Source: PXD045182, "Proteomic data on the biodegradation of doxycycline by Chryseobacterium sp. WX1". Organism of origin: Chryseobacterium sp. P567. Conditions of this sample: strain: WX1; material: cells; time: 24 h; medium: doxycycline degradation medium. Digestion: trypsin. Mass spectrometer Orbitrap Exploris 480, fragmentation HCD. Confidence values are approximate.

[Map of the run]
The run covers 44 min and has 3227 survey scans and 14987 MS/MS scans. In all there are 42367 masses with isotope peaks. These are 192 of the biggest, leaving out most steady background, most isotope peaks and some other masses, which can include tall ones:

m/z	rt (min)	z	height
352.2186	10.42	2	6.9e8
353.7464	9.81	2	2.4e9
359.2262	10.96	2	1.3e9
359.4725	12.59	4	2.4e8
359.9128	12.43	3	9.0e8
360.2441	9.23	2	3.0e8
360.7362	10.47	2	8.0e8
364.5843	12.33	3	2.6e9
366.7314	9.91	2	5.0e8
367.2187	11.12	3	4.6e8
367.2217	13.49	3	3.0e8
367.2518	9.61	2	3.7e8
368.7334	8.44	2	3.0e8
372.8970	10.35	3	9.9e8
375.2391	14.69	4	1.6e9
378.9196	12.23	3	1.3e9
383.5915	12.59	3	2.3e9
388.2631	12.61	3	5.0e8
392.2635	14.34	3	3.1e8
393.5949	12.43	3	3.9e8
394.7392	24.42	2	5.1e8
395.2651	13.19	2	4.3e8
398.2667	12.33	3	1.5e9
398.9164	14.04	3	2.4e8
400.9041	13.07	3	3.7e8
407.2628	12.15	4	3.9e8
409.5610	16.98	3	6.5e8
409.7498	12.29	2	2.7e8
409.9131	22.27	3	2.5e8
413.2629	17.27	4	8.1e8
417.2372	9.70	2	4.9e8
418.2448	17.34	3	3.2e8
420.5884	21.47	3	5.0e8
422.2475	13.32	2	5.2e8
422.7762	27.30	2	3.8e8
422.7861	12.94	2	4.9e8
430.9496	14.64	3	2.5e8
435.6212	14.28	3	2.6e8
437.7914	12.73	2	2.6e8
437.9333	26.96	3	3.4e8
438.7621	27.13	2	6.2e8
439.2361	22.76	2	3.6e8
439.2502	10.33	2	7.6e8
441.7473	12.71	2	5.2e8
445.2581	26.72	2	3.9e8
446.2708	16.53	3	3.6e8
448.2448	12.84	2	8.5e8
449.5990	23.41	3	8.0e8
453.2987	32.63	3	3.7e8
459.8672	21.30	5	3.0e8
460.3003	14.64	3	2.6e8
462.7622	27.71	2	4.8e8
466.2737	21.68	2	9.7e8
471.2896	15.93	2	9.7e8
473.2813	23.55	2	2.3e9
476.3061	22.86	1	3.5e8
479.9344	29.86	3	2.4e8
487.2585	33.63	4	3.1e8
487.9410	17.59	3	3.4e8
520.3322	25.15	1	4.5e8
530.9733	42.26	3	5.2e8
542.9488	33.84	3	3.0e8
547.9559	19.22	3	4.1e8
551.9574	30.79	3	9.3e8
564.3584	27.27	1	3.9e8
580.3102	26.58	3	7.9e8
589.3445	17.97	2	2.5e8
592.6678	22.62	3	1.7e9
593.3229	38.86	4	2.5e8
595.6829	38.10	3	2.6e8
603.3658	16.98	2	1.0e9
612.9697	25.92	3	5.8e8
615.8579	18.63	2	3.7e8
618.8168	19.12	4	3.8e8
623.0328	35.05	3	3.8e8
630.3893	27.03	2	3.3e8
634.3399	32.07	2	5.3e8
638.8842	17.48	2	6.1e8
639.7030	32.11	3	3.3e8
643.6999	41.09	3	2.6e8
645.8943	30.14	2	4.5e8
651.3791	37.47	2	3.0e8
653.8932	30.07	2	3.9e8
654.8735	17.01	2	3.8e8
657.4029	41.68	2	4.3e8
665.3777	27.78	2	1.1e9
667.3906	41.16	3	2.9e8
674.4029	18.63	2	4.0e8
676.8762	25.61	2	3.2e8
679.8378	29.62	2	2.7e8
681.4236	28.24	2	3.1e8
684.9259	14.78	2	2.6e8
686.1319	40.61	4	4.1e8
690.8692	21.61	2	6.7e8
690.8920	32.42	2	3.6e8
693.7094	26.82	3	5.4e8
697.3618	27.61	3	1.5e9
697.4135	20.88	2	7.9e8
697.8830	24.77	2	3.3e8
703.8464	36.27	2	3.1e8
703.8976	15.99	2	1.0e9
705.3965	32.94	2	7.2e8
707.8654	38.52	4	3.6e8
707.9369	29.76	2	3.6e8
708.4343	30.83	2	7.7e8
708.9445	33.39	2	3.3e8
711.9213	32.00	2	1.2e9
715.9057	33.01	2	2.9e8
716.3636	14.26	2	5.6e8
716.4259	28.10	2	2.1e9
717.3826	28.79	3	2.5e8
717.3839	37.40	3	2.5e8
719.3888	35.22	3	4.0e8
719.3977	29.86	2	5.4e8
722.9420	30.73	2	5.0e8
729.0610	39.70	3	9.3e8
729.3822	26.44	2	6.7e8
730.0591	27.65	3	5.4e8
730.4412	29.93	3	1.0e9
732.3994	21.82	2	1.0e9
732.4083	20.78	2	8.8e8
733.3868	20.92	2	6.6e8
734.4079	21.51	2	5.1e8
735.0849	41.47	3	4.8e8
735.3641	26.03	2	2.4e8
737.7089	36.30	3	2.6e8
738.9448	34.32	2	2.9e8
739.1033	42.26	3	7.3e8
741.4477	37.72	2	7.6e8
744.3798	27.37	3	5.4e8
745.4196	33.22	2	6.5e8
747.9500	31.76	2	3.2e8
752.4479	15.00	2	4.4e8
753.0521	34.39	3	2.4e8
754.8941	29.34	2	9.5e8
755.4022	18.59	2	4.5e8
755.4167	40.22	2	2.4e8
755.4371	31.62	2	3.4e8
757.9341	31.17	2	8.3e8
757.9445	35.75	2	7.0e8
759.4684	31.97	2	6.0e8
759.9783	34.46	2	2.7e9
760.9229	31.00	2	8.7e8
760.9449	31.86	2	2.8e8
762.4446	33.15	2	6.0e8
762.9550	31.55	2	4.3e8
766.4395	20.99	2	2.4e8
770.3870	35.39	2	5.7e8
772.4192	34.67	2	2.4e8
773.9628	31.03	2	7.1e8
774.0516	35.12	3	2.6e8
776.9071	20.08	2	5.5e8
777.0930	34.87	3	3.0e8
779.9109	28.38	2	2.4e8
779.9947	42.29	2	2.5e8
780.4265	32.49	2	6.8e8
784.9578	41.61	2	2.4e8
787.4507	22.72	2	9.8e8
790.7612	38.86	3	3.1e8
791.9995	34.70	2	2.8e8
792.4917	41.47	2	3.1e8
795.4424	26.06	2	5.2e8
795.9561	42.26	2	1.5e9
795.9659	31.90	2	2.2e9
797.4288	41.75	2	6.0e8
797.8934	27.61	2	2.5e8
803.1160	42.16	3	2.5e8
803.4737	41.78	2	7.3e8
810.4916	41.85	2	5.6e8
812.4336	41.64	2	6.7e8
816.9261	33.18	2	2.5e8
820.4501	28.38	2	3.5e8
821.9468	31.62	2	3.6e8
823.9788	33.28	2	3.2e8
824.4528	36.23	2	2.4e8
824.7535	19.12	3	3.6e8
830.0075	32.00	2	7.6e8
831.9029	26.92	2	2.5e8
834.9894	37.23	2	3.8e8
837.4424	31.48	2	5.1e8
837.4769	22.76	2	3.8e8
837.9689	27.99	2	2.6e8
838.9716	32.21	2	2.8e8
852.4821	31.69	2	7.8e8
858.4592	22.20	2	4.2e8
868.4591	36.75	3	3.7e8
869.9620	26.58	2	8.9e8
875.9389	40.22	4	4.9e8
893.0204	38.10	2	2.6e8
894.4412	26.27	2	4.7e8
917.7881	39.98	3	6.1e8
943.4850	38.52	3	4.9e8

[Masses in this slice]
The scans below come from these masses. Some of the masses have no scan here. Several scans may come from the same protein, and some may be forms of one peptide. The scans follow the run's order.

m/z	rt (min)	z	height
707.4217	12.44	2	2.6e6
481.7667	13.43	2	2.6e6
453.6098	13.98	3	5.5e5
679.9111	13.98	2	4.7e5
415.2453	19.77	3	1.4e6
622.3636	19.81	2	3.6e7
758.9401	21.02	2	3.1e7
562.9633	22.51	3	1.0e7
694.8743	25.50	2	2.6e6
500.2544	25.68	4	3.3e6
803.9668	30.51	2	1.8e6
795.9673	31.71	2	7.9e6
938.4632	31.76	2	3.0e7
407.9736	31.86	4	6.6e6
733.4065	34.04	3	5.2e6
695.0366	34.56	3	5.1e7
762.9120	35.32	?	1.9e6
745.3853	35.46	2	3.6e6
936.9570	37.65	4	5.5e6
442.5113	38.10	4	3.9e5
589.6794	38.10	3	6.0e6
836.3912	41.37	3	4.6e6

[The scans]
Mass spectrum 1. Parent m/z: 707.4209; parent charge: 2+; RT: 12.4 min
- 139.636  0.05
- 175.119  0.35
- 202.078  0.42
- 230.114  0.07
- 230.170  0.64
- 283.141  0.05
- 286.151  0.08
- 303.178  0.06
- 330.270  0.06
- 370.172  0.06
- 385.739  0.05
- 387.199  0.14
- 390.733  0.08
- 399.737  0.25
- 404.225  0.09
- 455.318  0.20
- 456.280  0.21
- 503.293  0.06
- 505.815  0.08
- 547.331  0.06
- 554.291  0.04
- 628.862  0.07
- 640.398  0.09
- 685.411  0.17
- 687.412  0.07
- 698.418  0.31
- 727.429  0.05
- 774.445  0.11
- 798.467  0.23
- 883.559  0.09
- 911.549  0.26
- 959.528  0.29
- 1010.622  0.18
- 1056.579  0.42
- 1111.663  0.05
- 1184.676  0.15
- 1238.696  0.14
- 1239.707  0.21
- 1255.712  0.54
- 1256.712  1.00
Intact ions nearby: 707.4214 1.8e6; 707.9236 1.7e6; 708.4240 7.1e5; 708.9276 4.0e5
Top hit: K[TMT6plex]PGQSAIVTQR
Assignment confidence: likely
Alternatives: [TMT6plex]-KPGQSAIVTQR (long shot)
The site of the modification is ambiguous.
Marked peaks for the first candidate:
230.170,intact tag
1056.579,y10
175.119,y1
698.418,precursor-H2O(2+)
959.528,y9
911.549,b7
399.737,b6(2+)
798.467,b6
456.280,b7(2+)
455.318,b2
1010.622,b8
387.199,y3-NH3
774.445,y7
883.559,a7
404.225,y3
640.398,b4
505.815,b8(2+)
286.151,y2-NH3
390.733,b6-H2O(2+)
687.412,y6
230.114,internal TQ
503.293,y4
547.331,b9-H2O(2+)
370.172,internal PGQS
330.270,a1
303.178,y2
1111.663,b9
727.429,b5
283.141,internal PGQ
554.291,internal PGQSAI

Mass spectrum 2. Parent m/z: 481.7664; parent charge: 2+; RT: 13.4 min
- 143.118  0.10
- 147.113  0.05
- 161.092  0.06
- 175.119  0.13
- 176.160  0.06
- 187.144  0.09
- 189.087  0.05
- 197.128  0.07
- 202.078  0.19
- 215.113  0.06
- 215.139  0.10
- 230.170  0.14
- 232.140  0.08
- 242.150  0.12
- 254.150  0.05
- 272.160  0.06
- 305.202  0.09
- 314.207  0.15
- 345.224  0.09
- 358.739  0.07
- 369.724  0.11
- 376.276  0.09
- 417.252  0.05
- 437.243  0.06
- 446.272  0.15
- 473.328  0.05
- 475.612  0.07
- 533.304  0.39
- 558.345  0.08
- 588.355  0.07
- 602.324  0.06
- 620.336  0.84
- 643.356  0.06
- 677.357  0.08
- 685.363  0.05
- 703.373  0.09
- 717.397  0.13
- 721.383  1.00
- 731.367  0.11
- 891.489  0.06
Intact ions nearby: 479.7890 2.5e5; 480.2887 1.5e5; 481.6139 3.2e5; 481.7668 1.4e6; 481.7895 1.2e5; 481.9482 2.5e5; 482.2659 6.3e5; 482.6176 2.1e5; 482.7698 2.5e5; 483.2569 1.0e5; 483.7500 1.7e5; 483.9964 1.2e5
Top hit: AGLTSSTIGR
Assignment confidence: near certain
Alternatives: -
Marked peaks:
721.383,y7
620.336,y6
533.304,y5
446.272,y4
175.119,y1
242.150,b3
215.139,internal LT
187.144,internal LT-CO
345.224,y3
703.373,y7-H2O
232.140,y2
197.128,internal LT-H2O
891.489,y9
215.113,y2-NH3
602.324,y6-H2O
272.160,internal GLT
437.243,y9-H2O(2+)
161.092,internal TS-CO
254.150,internal GLT-H2O
189.087,internal TS

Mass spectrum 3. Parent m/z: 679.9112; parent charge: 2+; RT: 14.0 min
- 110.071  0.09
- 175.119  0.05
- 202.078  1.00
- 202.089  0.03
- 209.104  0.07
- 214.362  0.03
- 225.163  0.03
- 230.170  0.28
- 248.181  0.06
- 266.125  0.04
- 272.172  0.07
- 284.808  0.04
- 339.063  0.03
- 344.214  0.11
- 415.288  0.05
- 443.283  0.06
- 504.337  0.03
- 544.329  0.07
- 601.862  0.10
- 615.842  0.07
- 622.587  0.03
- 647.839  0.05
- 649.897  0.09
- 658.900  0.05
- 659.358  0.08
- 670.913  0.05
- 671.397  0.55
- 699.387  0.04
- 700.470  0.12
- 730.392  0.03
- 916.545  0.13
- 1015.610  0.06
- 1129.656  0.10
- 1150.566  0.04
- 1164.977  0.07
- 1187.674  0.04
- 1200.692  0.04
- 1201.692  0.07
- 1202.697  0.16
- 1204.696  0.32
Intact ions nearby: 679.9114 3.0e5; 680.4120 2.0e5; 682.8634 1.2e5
Top hit: [TMT6plex]-NVSEAK[TMT6plex]PR
Assignment confidence: near certain
Alternatives: -
Marked peaks:
671.397,precursor-NH3(2+)
230.170,intact tag
916.545,y6
700.470,y4
344.214,b1
659.358,b4
544.329,b6(2+)
272.172,y2
443.283,b2
1015.610,y7
670.913,precursor-H2O(2+)
415.288,a2
175.119,y1
730.392,b5

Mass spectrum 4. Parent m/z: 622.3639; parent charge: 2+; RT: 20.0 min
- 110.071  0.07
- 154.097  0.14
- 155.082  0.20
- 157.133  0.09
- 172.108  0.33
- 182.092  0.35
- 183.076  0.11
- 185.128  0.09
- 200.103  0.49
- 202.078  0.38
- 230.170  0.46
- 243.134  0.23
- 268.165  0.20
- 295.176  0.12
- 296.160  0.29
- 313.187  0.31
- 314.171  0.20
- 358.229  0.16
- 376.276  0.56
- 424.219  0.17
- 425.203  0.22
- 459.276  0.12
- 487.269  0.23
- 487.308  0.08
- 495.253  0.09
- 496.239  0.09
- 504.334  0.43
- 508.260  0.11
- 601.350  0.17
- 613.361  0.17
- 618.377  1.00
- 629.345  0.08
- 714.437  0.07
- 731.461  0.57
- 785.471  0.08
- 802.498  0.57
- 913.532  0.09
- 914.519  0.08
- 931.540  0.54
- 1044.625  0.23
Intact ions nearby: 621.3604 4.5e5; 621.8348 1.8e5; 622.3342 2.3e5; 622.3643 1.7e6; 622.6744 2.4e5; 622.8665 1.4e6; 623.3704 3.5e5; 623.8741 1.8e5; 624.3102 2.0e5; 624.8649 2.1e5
Top hit: QAIEALNQK[TMT6plex]
Assignment confidence: near certain
Alternatives: -
Marked peaks:
618.377,y3
802.498,y5
731.461,y4
376.276,y1
931.540,y6
200.103,b2
230.170,intact tag
504.334,y2
182.092,b2-H2O
172.108,a2
313.187,b3
296.160,b3-NH3
1044.625,y7
243.134,internal IE
425.203,b4-NH3
314.171,internal AIE
613.361,precursor-H2O(2+)
424.219,b4-H2O
601.350,y3-NH3
295.176,b3-H2O
183.076,b2-NH3
913.532,y6-H2O
157.133,internal AI-CO
495.253,b5-H2O
185.128,internal AI
496.239,b5-NH3
914.519,y6-NH3
487.308,y2-NH3
785.471,y5-NH3
714.437,y4-NH3

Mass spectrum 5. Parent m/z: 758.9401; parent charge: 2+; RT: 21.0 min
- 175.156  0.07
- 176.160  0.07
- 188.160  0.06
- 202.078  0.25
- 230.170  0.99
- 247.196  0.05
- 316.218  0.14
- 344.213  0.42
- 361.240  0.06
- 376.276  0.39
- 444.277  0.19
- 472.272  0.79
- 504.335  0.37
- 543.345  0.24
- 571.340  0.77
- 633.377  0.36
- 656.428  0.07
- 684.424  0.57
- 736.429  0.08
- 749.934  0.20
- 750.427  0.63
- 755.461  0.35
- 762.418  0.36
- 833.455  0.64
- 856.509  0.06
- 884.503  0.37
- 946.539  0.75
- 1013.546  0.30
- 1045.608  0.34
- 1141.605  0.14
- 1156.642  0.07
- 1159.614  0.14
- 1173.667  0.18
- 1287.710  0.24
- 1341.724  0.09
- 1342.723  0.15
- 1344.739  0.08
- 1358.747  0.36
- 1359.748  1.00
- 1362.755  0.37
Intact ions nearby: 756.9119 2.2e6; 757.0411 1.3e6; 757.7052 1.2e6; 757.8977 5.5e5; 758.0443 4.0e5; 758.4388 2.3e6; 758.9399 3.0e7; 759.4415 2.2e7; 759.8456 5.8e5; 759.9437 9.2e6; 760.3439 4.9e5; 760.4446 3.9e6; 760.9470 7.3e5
Top hit: [TMT6plex]-NQVLAEEQK[TMT6plex]
Assignment confidence: near certain
Alternatives: -
Marked peaks:
230.170,intact tag
472.272,b2
571.340,b3
946.539,y6
833.455,y5
750.427,precursor-NH3(2+)
684.424,b4
344.213,b1
376.276,y1
884.503,b6
504.335,y2
762.418,y4
633.377,y3
755.461,b5
1045.608,y7
1013.546,b7
543.345,a3
749.934,precursor-H2O(2+)
444.277,a2
1173.667,y8
316.218,a1
1141.605,b8
1156.642,y8-NH3
656.428,a4
856.509,a6

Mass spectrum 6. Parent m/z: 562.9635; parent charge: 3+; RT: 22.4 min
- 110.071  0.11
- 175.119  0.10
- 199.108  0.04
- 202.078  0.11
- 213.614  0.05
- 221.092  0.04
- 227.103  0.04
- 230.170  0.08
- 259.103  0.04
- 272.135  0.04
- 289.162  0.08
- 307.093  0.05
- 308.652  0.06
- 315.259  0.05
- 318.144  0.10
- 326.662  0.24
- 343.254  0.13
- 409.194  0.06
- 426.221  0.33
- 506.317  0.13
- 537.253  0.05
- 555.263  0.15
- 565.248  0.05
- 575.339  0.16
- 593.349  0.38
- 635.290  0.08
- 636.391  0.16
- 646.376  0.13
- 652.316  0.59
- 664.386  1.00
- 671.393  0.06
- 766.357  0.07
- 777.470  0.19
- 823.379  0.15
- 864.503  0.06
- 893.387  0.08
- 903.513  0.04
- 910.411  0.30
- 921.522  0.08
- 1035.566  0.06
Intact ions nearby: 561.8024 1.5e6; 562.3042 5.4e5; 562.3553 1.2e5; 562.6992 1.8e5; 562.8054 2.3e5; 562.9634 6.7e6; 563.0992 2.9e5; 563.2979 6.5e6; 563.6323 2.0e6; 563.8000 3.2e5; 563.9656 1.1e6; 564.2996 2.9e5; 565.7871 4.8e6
Top hit: [TMT6plex]-LYSAISGNPEHNR
Assignment confidence: near certain
Alternatives: -
Marked peaks:
664.386,b4
652.316,y5
593.349,b3
426.221,y3
910.411,y8
326.662,y5(2+)
777.470,b5
575.339,b3-H2O
636.391,a4
555.263,y4
823.379,y7
506.317,b2
343.254,b1
646.376,b4-H2O
110.071,imm(H)
175.119,y1
230.170,intact tag
289.162,y2
921.522,b7
635.290,y5-NH3
893.387,y8-NH3
766.357,y6
864.503,b6
409.194,y3-NH3
1035.566,b8
213.614,y3(2+)
315.259,a1
537.253,y4-H2O
199.108,internal PE-CO
227.103,internal PE
903.513,b7-H2O
259.103,internal SGN
272.135,y2-NH3

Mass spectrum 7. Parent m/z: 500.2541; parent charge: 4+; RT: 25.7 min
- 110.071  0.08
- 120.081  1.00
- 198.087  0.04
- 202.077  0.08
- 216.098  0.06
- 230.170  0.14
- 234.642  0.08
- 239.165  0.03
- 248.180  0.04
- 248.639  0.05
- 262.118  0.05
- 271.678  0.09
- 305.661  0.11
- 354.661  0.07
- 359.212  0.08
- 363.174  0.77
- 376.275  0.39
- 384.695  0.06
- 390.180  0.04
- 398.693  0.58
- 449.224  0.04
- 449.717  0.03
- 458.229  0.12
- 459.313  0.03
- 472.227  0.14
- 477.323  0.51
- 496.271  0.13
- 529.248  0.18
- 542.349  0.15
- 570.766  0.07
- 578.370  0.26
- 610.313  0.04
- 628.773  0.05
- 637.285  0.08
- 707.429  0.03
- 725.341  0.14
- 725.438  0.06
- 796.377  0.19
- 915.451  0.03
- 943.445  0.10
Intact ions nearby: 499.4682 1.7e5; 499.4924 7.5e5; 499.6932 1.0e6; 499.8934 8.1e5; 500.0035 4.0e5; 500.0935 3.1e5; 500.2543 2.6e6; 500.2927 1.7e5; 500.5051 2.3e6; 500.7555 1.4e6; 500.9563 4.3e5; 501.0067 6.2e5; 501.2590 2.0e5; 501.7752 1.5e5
Top hit: [TMT6plex]-EHNDAFNTDFTTK[TMT6plex]
Assignment confidence: near certain
Alternatives: -
Marked peaks:
120.081,imm(F)
363.174,b4(2+)
398.693,b5(2+)
477.323,y2
376.275,y1
578.370,y3
796.377,b5
529.248,b7(2+)
725.341,b4
472.227,b6(2+)
230.170,intact tag
496.271,b2
305.661,b3(2+)
943.445,b6
359.212,b1
110.071,imm(H)
637.285,b9(2+)
354.661,b4-NH3(2+)
570.766,b8-H2O(2+)
725.438,y4
216.098,internal NT
628.773,b9-NH3(2+)
248.639,b2(2+)
262.118,internal FN
390.180,b5-NH3(2+)
198.087,internal NT-H2O
610.313,b3
707.429,y4-H2O
915.451,a6
459.313,y2-H2O
239.165,y2(2+)

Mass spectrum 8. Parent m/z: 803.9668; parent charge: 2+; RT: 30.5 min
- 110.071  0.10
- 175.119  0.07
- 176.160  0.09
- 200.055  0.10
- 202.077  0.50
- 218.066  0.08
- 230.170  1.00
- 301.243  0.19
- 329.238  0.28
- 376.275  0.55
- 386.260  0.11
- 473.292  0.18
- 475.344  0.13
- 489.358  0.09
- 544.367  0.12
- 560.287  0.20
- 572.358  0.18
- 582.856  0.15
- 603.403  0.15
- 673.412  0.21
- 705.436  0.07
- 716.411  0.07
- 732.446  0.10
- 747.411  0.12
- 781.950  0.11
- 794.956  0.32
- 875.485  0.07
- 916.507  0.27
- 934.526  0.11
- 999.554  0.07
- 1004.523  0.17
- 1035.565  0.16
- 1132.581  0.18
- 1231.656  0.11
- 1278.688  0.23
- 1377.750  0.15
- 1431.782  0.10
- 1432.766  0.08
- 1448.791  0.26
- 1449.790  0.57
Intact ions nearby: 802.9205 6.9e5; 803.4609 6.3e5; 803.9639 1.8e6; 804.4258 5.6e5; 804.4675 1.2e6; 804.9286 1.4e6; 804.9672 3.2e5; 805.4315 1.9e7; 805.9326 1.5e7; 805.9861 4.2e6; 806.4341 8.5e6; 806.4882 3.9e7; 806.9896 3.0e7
Top hit: [TMT6plex]-VGSVTW[Oxidation]EQVK[TMT6plex]
Assignment confidence: very likely
Alternatives: -
Marked peaks:
230.170,intact tag
376.275,y1
794.956,precursor-H2O(2+)
329.238,b1
916.507,y5-H2O
1278.688,y9
673.412,b5
301.243,a1
473.292,b3
1132.581,b8
572.358,b4
1004.523,b7
1035.565,y6
603.403,y3
475.344,y2
544.367,a4
1231.656,b9
386.260,b2
934.526,y5
732.446,y4
875.485,b6

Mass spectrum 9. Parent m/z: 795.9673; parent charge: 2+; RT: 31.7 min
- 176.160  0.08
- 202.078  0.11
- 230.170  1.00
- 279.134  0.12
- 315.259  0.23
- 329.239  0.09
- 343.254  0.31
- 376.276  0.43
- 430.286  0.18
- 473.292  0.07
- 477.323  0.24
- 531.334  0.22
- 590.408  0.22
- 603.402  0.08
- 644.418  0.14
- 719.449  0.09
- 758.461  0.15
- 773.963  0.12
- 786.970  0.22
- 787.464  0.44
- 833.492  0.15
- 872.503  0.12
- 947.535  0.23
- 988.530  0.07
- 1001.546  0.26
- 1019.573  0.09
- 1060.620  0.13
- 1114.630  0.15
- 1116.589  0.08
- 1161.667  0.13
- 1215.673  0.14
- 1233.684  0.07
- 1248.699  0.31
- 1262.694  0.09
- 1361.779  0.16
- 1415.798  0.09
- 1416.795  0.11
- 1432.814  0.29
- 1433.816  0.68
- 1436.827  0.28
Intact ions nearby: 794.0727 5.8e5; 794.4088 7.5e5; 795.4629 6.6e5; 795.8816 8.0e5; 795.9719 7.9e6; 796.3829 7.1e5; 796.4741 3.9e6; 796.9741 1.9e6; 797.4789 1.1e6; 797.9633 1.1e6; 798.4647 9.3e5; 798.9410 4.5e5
Relative to scan 8, the neutral mass is about 16.00 Da lighter. The peaks in common include scan 8's b1, b3, y1 and y3. Shifted by that mass: scan 8's b7 to 988.530, b8 to 1116.589, y6 to 1019.573, y9 to 1262.694.
Top hit: [TMT6plex]-VGSVTWEQVK[TMT6plex]
Assignment confidence: near certain
Alternatives: -
Marked peaks:
230.170,intact tag
376.276,y1
1019.573,y6
1262.694,y9
329.239,b1
603.402,y3
1116.589,b8
988.530,b7
473.292,b3

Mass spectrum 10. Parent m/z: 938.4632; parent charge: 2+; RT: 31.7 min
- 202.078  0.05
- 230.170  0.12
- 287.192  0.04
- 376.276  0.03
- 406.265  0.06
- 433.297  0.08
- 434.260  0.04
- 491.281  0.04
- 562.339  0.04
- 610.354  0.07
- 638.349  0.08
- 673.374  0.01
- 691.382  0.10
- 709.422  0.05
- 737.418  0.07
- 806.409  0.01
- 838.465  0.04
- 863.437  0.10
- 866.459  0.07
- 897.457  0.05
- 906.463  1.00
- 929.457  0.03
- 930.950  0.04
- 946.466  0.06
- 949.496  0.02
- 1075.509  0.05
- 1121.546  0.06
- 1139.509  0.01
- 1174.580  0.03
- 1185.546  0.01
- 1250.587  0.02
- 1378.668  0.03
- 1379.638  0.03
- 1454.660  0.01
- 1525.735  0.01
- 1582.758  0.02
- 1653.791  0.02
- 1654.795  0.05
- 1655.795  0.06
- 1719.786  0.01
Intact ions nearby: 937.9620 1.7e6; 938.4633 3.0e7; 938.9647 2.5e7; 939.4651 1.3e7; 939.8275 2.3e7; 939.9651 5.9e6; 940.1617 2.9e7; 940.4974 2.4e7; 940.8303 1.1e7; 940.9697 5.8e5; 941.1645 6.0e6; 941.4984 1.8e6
Top hit: [TMT6plex]-GFGFVEM[Oxidation]GDEEGK[TMT6plex]
Assignment confidence: near certain
Alternatives: -
Marked peaks:
906.463,precursor-CH4SO(2+)
230.170,intact tag
863.437,y6
691.382,y4
638.349,b4
433.297,y2
866.459,b6
610.354,a4
737.418,b5
406.265,a2
946.466,y7-CH4SO
1121.546,b9-CH4SO
1075.509,y8-CH4SO
709.422,a5
434.260,b2
287.192,b1
491.281,b3
838.465,a6
562.339,y3
1174.580,y9-CH4SO
1378.668,y11-CH4SO
376.276,y1
929.457,precursor-H2O(2+)
1379.638,b11-CH4SO
949.496,b7-CH4SO
1250.587,b10-CH4SO
1185.546,b9
806.409,y5
673.374,y4-H2O
1139.509,y8
1525.735,y12-CH4SO

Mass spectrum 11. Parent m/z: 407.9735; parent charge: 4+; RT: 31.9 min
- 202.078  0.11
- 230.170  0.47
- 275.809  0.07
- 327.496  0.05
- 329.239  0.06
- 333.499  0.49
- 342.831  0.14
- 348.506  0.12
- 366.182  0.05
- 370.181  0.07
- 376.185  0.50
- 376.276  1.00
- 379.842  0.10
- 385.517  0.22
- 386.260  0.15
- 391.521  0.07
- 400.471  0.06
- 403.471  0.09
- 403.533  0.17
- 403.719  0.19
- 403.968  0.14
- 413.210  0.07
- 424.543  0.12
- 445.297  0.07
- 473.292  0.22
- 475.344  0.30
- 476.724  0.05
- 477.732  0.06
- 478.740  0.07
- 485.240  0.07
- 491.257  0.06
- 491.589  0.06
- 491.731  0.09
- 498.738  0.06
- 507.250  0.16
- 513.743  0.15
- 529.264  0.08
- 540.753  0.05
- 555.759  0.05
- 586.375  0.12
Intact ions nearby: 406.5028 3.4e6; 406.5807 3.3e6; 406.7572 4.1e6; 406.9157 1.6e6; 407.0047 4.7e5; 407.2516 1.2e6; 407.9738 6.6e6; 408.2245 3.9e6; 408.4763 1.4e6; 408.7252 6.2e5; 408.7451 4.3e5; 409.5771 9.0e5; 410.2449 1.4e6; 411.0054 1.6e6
Against scan 9, the neutral mass is about 37.94 Da heavier. Recurring here: that scan's b1, b3 and y1.
Top hit: [TMT6plex]-VGSVTWEQVK[TMT6plex] plus a calcium ion in place of two protons (+37.947 Da), site not determined
Assignment confidence: very likely
Alternatives: -
Marked peaks:
376.276,y1
230.170,intact tag
475.344,y2
473.292,b3
403.719,precursor-NH3(4+)
386.260,b2
403.968,precursor-NH3(4+) iso1
586.375,y3-NH3
403.471,precursor-H2O(4+)
529.264,y6(2+)
478.740,y5(2+)
445.297,a3
329.239,b1

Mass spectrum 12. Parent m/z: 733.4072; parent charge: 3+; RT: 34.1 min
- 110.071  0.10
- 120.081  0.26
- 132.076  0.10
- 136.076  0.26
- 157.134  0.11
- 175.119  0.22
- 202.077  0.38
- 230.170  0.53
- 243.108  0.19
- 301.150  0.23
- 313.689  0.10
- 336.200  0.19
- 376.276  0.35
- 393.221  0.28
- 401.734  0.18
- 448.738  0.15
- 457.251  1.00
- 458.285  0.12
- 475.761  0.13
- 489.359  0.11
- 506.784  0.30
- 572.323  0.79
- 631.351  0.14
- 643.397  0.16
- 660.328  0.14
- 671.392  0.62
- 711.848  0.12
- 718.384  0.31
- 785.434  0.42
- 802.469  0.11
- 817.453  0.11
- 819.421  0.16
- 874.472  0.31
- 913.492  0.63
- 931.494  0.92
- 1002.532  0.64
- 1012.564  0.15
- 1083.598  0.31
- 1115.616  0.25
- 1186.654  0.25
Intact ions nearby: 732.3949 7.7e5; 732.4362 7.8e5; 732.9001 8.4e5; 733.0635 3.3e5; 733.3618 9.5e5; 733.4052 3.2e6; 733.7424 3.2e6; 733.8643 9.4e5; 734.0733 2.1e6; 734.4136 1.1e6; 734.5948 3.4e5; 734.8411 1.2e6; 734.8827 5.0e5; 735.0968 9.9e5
Top hit: [TMT6plex]-DLNVNQVAIAGGVSANSALR
Assignment confidence: near certain
Alternatives: -
Marked peaks:
931.494,y10
572.323,b3
1002.532,y11
913.492,b6
671.392,b4
230.170,intact tag
785.434,b5
1083.598,b8
718.384,y7
874.472,y9
1115.616,y12
1186.654,y13
301.150,internal GGVS
175.119,y1
243.108,internal NQ
643.397,a4
1012.564,b7
631.351,y6
458.285,b2
817.453,y8

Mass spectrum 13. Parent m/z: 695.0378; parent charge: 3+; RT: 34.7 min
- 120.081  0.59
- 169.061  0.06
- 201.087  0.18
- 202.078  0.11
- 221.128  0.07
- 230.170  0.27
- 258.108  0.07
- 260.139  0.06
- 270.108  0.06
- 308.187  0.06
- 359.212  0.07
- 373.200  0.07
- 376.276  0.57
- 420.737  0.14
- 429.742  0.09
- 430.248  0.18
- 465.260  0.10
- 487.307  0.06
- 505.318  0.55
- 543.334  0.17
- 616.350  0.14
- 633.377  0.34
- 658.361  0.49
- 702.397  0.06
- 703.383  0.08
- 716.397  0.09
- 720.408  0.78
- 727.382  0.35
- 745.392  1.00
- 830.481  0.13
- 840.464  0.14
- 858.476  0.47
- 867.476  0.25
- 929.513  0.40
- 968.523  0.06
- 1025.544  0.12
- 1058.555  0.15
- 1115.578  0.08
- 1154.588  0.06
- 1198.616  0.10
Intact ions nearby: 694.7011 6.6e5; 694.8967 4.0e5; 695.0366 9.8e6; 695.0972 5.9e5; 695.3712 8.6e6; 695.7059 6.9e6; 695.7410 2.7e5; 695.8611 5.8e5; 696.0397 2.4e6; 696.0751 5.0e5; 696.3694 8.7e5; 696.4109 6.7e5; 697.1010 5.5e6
Top hit: [TMT6plex]-EAIDSIAEGTFSQEK[TMT6plex]
Assignment confidence: near certain
Alternatives: -
Marked peaks:
745.392,b5
720.408,y4
120.081,imm(F)
376.276,y1
505.318,y2
658.361,b4
858.476,b6
929.513,b7
727.382,b5-H2O
633.377,y3
230.170,intact tag
867.476,y5
430.248,b2
201.087,internal AE
543.334,b3
1058.555,b8
616.350,y3-NH3
840.464,b6-H2O
830.481,a6
1025.544,y7
1198.616,b10-H2O
703.383,y4-NH3
1115.578,b9
359.212,b1
258.108,internal QE
968.523,y6
702.397,y4-H2O
308.187,y3-H2O(2+)
1154.588,y8
487.307,y2-H2O

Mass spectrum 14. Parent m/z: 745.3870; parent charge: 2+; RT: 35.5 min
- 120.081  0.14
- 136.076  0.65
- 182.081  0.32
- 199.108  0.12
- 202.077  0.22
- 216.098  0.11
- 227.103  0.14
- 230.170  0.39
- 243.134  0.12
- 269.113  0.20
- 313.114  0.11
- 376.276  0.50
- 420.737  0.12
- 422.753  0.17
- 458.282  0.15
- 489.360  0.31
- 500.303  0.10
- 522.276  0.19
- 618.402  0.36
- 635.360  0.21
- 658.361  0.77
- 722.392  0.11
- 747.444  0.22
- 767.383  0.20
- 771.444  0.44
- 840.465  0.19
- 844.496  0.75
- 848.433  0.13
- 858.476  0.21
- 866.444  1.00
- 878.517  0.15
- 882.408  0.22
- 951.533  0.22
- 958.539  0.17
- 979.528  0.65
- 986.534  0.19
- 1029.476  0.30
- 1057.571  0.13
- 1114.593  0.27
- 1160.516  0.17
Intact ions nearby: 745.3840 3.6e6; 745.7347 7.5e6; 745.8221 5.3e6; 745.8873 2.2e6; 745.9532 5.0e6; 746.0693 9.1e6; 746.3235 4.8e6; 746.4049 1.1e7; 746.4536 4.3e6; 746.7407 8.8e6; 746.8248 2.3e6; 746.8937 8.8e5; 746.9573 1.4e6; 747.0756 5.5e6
Top hit: [TMT6plex]-EYISSGIIESY
Assignment confidence: near certain
Alternatives: -
Marked peaks:
866.444,b6
979.528,b7
136.076,imm(Y)
230.170,intact tag
182.081,y1
951.533,a7
635.360,b3
269.113,y2
522.276,b2
848.433,b6-H2O
722.392,b4

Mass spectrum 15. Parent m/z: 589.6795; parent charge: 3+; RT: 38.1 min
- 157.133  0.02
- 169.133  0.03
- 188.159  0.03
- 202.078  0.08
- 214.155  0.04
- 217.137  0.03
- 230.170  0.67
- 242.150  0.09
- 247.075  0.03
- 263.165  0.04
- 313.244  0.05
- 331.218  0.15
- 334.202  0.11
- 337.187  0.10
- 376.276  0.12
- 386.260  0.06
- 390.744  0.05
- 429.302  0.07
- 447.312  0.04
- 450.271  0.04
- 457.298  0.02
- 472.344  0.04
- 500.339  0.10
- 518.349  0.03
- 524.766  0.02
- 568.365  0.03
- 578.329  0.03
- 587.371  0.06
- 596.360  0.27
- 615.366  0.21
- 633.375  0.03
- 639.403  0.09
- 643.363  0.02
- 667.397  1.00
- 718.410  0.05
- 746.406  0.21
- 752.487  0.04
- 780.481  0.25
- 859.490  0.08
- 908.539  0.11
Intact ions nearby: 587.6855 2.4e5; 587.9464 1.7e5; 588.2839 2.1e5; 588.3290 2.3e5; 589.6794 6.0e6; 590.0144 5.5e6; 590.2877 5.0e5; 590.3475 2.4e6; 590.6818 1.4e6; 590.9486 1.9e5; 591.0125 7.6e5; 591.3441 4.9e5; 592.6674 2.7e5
Top hit: [TMT6plex]-TPPAAIQLMD[Dehydrated]AAK[TMT6plex]
Assignment confidence: very likely
Alternatives: -
Marked peaks:
667.397,b5
230.170,intact tag
596.360,b4
780.481,b6
615.366,y4
746.406,y5
331.218,b1
376.276,y1
908.539,b7
500.339,y3-H2O
337.187,internal PPAA
242.150,internal IQ
639.403,a5
859.490,y6
429.302,y2-H2O
752.487,a6
447.312,y2
450.271,internal PPAAI
214.155,internal IQ-CO
518.349,y3
568.365,a4
578.329,internal PPAAIQ

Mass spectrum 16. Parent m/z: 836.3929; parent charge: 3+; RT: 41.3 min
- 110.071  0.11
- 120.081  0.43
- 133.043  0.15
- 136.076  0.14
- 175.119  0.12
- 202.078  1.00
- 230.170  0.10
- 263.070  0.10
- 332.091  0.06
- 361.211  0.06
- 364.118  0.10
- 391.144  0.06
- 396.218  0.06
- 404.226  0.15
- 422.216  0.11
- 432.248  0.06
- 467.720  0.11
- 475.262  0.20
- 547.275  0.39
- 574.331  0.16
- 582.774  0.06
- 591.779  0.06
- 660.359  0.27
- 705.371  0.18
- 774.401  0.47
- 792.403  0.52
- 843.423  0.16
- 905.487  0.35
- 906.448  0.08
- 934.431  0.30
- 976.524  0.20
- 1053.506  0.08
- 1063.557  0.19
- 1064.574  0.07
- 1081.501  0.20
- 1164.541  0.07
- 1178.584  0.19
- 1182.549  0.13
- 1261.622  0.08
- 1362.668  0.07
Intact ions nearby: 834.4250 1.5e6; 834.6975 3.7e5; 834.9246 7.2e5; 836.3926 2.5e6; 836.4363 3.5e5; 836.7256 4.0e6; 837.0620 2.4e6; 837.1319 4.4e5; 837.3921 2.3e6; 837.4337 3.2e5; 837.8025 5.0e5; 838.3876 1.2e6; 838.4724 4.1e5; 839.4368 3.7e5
Top hit: [TMT6plex]-MADLNC[Carbamidomethyl]FTM[Oxidation]DSALSMVAGTAR
Assignment confidence: near certain
Alternatives: -
Marked peaks:
792.403,y8
774.401,b5
120.081,imm(F)
547.275,b3
905.487,y9
934.431,b6
660.359,b4
1081.501,b7
976.524,y10
475.262,y5
1063.557,y11
1178.584,y12
705.371,y7
574.331,y6
404.226,y4
133.043,imm(C(cam))
1182.549,b8
175.119,y1
230.170,intact tag
263.070,internal M[Oxidation]D
364.118,internal TM[Oxidation]D
1053.506,a7
1261.622,y13-CH4SO
1362.668,y14-CH4SO
1164.541,b8-H2O
432.248,b2
361.211,b1

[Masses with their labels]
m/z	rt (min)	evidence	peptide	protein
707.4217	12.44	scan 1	K[TMT6plex]PGQSAIVTQR (site uncertain)	aroC
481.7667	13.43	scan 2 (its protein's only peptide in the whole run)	AGLTSSTIGR	Succinate dehydrogenase cytochrome b subunit (A0A411DI09) (rests on one peptide)
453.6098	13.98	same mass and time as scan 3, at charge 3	[TMT6plex]-NVSEAK[TMT6plex]PR	RNA-binding protein (A0A411DTJ1)
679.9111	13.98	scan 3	[TMT6plex]-NVSEAK[TMT6plex]PR	RNA-binding protein (A0A411DTJ1)
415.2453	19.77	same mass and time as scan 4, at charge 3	QAIEALNQK[TMT6plex]	RNA-binding protein (A0A411DTJ1)
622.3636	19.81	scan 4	QAIEALNQK[TMT6plex]	RNA-binding protein (A0A411DTJ1)
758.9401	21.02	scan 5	[TMT6plex]-NQVLAEEQK[TMT6plex]	Uncharacterized protein (A0A1Z3VY30)
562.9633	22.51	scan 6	[TMT6plex]-LYSAISGNPEHNR	Uncharacterized protein (A0A1Z3VY30)
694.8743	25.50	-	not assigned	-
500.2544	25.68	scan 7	[TMT6plex]-EHNDAFNTDFTTK[TMT6plex]	aroC
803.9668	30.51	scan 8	[TMT6plex]-VGSVTW[Oxidation]EQVK[TMT6plex]	rplK
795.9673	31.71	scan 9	[TMT6plex]-VGSVTWEQVK[TMT6plex]	rplK
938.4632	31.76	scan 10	[TMT6plex]-GFGFVEM[Oxidation]GDEEGK[TMT6plex]	RNA-binding protein (A0A411DTJ1)
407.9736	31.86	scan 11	[TMT6plex]-VGSVTWEQVK[TMT6plex] + a calcium ion in place of two protons (+37.947 Da) (site open)	rplK
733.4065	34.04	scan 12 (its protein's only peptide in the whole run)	[TMT6plex]-DLNVNQVAIAGGVSANSALR	tsaD (rests on one peptide)
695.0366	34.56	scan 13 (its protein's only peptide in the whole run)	[TMT6plex]-EAIDSIAEGTFSQEK[TMT6plex]	U32 family peptidase (A0A411DNL8) (rests on one peptide)
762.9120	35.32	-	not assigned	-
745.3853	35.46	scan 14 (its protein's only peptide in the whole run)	[TMT6plex]-EYISSGIIESY	Anti-sigma K factor RskA C-terminal domain-containing protein (A0A0N0IXT8) (rests on one peptide)
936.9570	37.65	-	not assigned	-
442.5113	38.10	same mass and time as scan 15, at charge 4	[TMT6plex]-TPPAAIQLMD[Dehydrated]AAK[TMT6plex]	rplK
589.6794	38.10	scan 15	[TMT6plex]-TPPAAIQLMD[Dehydrated]AAK[TMT6plex]	rplK
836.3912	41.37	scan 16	[TMT6plex]-MADLNC[Carbamidomethyl]FTM[Oxidation]DSALSMVAGTAR	rplK

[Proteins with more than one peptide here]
- Scans 1 and 7: 2 peptides of Chorismate synthase (aroC, A0A411DKH2, Chryseobacterium indologenes). These scans cover residues 48-58 and 258-270 of its 356 residues.
- Scans 3, 4 and 10: 3 peptides of RNA-binding protein (EU348_21585, A0A411DTJ1, Chryseobacterium indologenes). These scans cover residues 43-64 and 72-79 of its 116 residues.
- Scans 5 and 6: 2 peptides of Uncharacterized protein (EG352_22610, A0A1Z3VY30, Chryseobacterium indologenes). These scans cover residues 51-59 and 63-75 of its 100 residues.
- Scans 8, 9, 11, 15 and 16: 3 peptides of Large ribosomal subunit protein uL11 (rplK, A0A411DI42, Chryseobacterium indologenes). These scans cover residues 72-84, 97-106 and 113-133 of its 147 residues.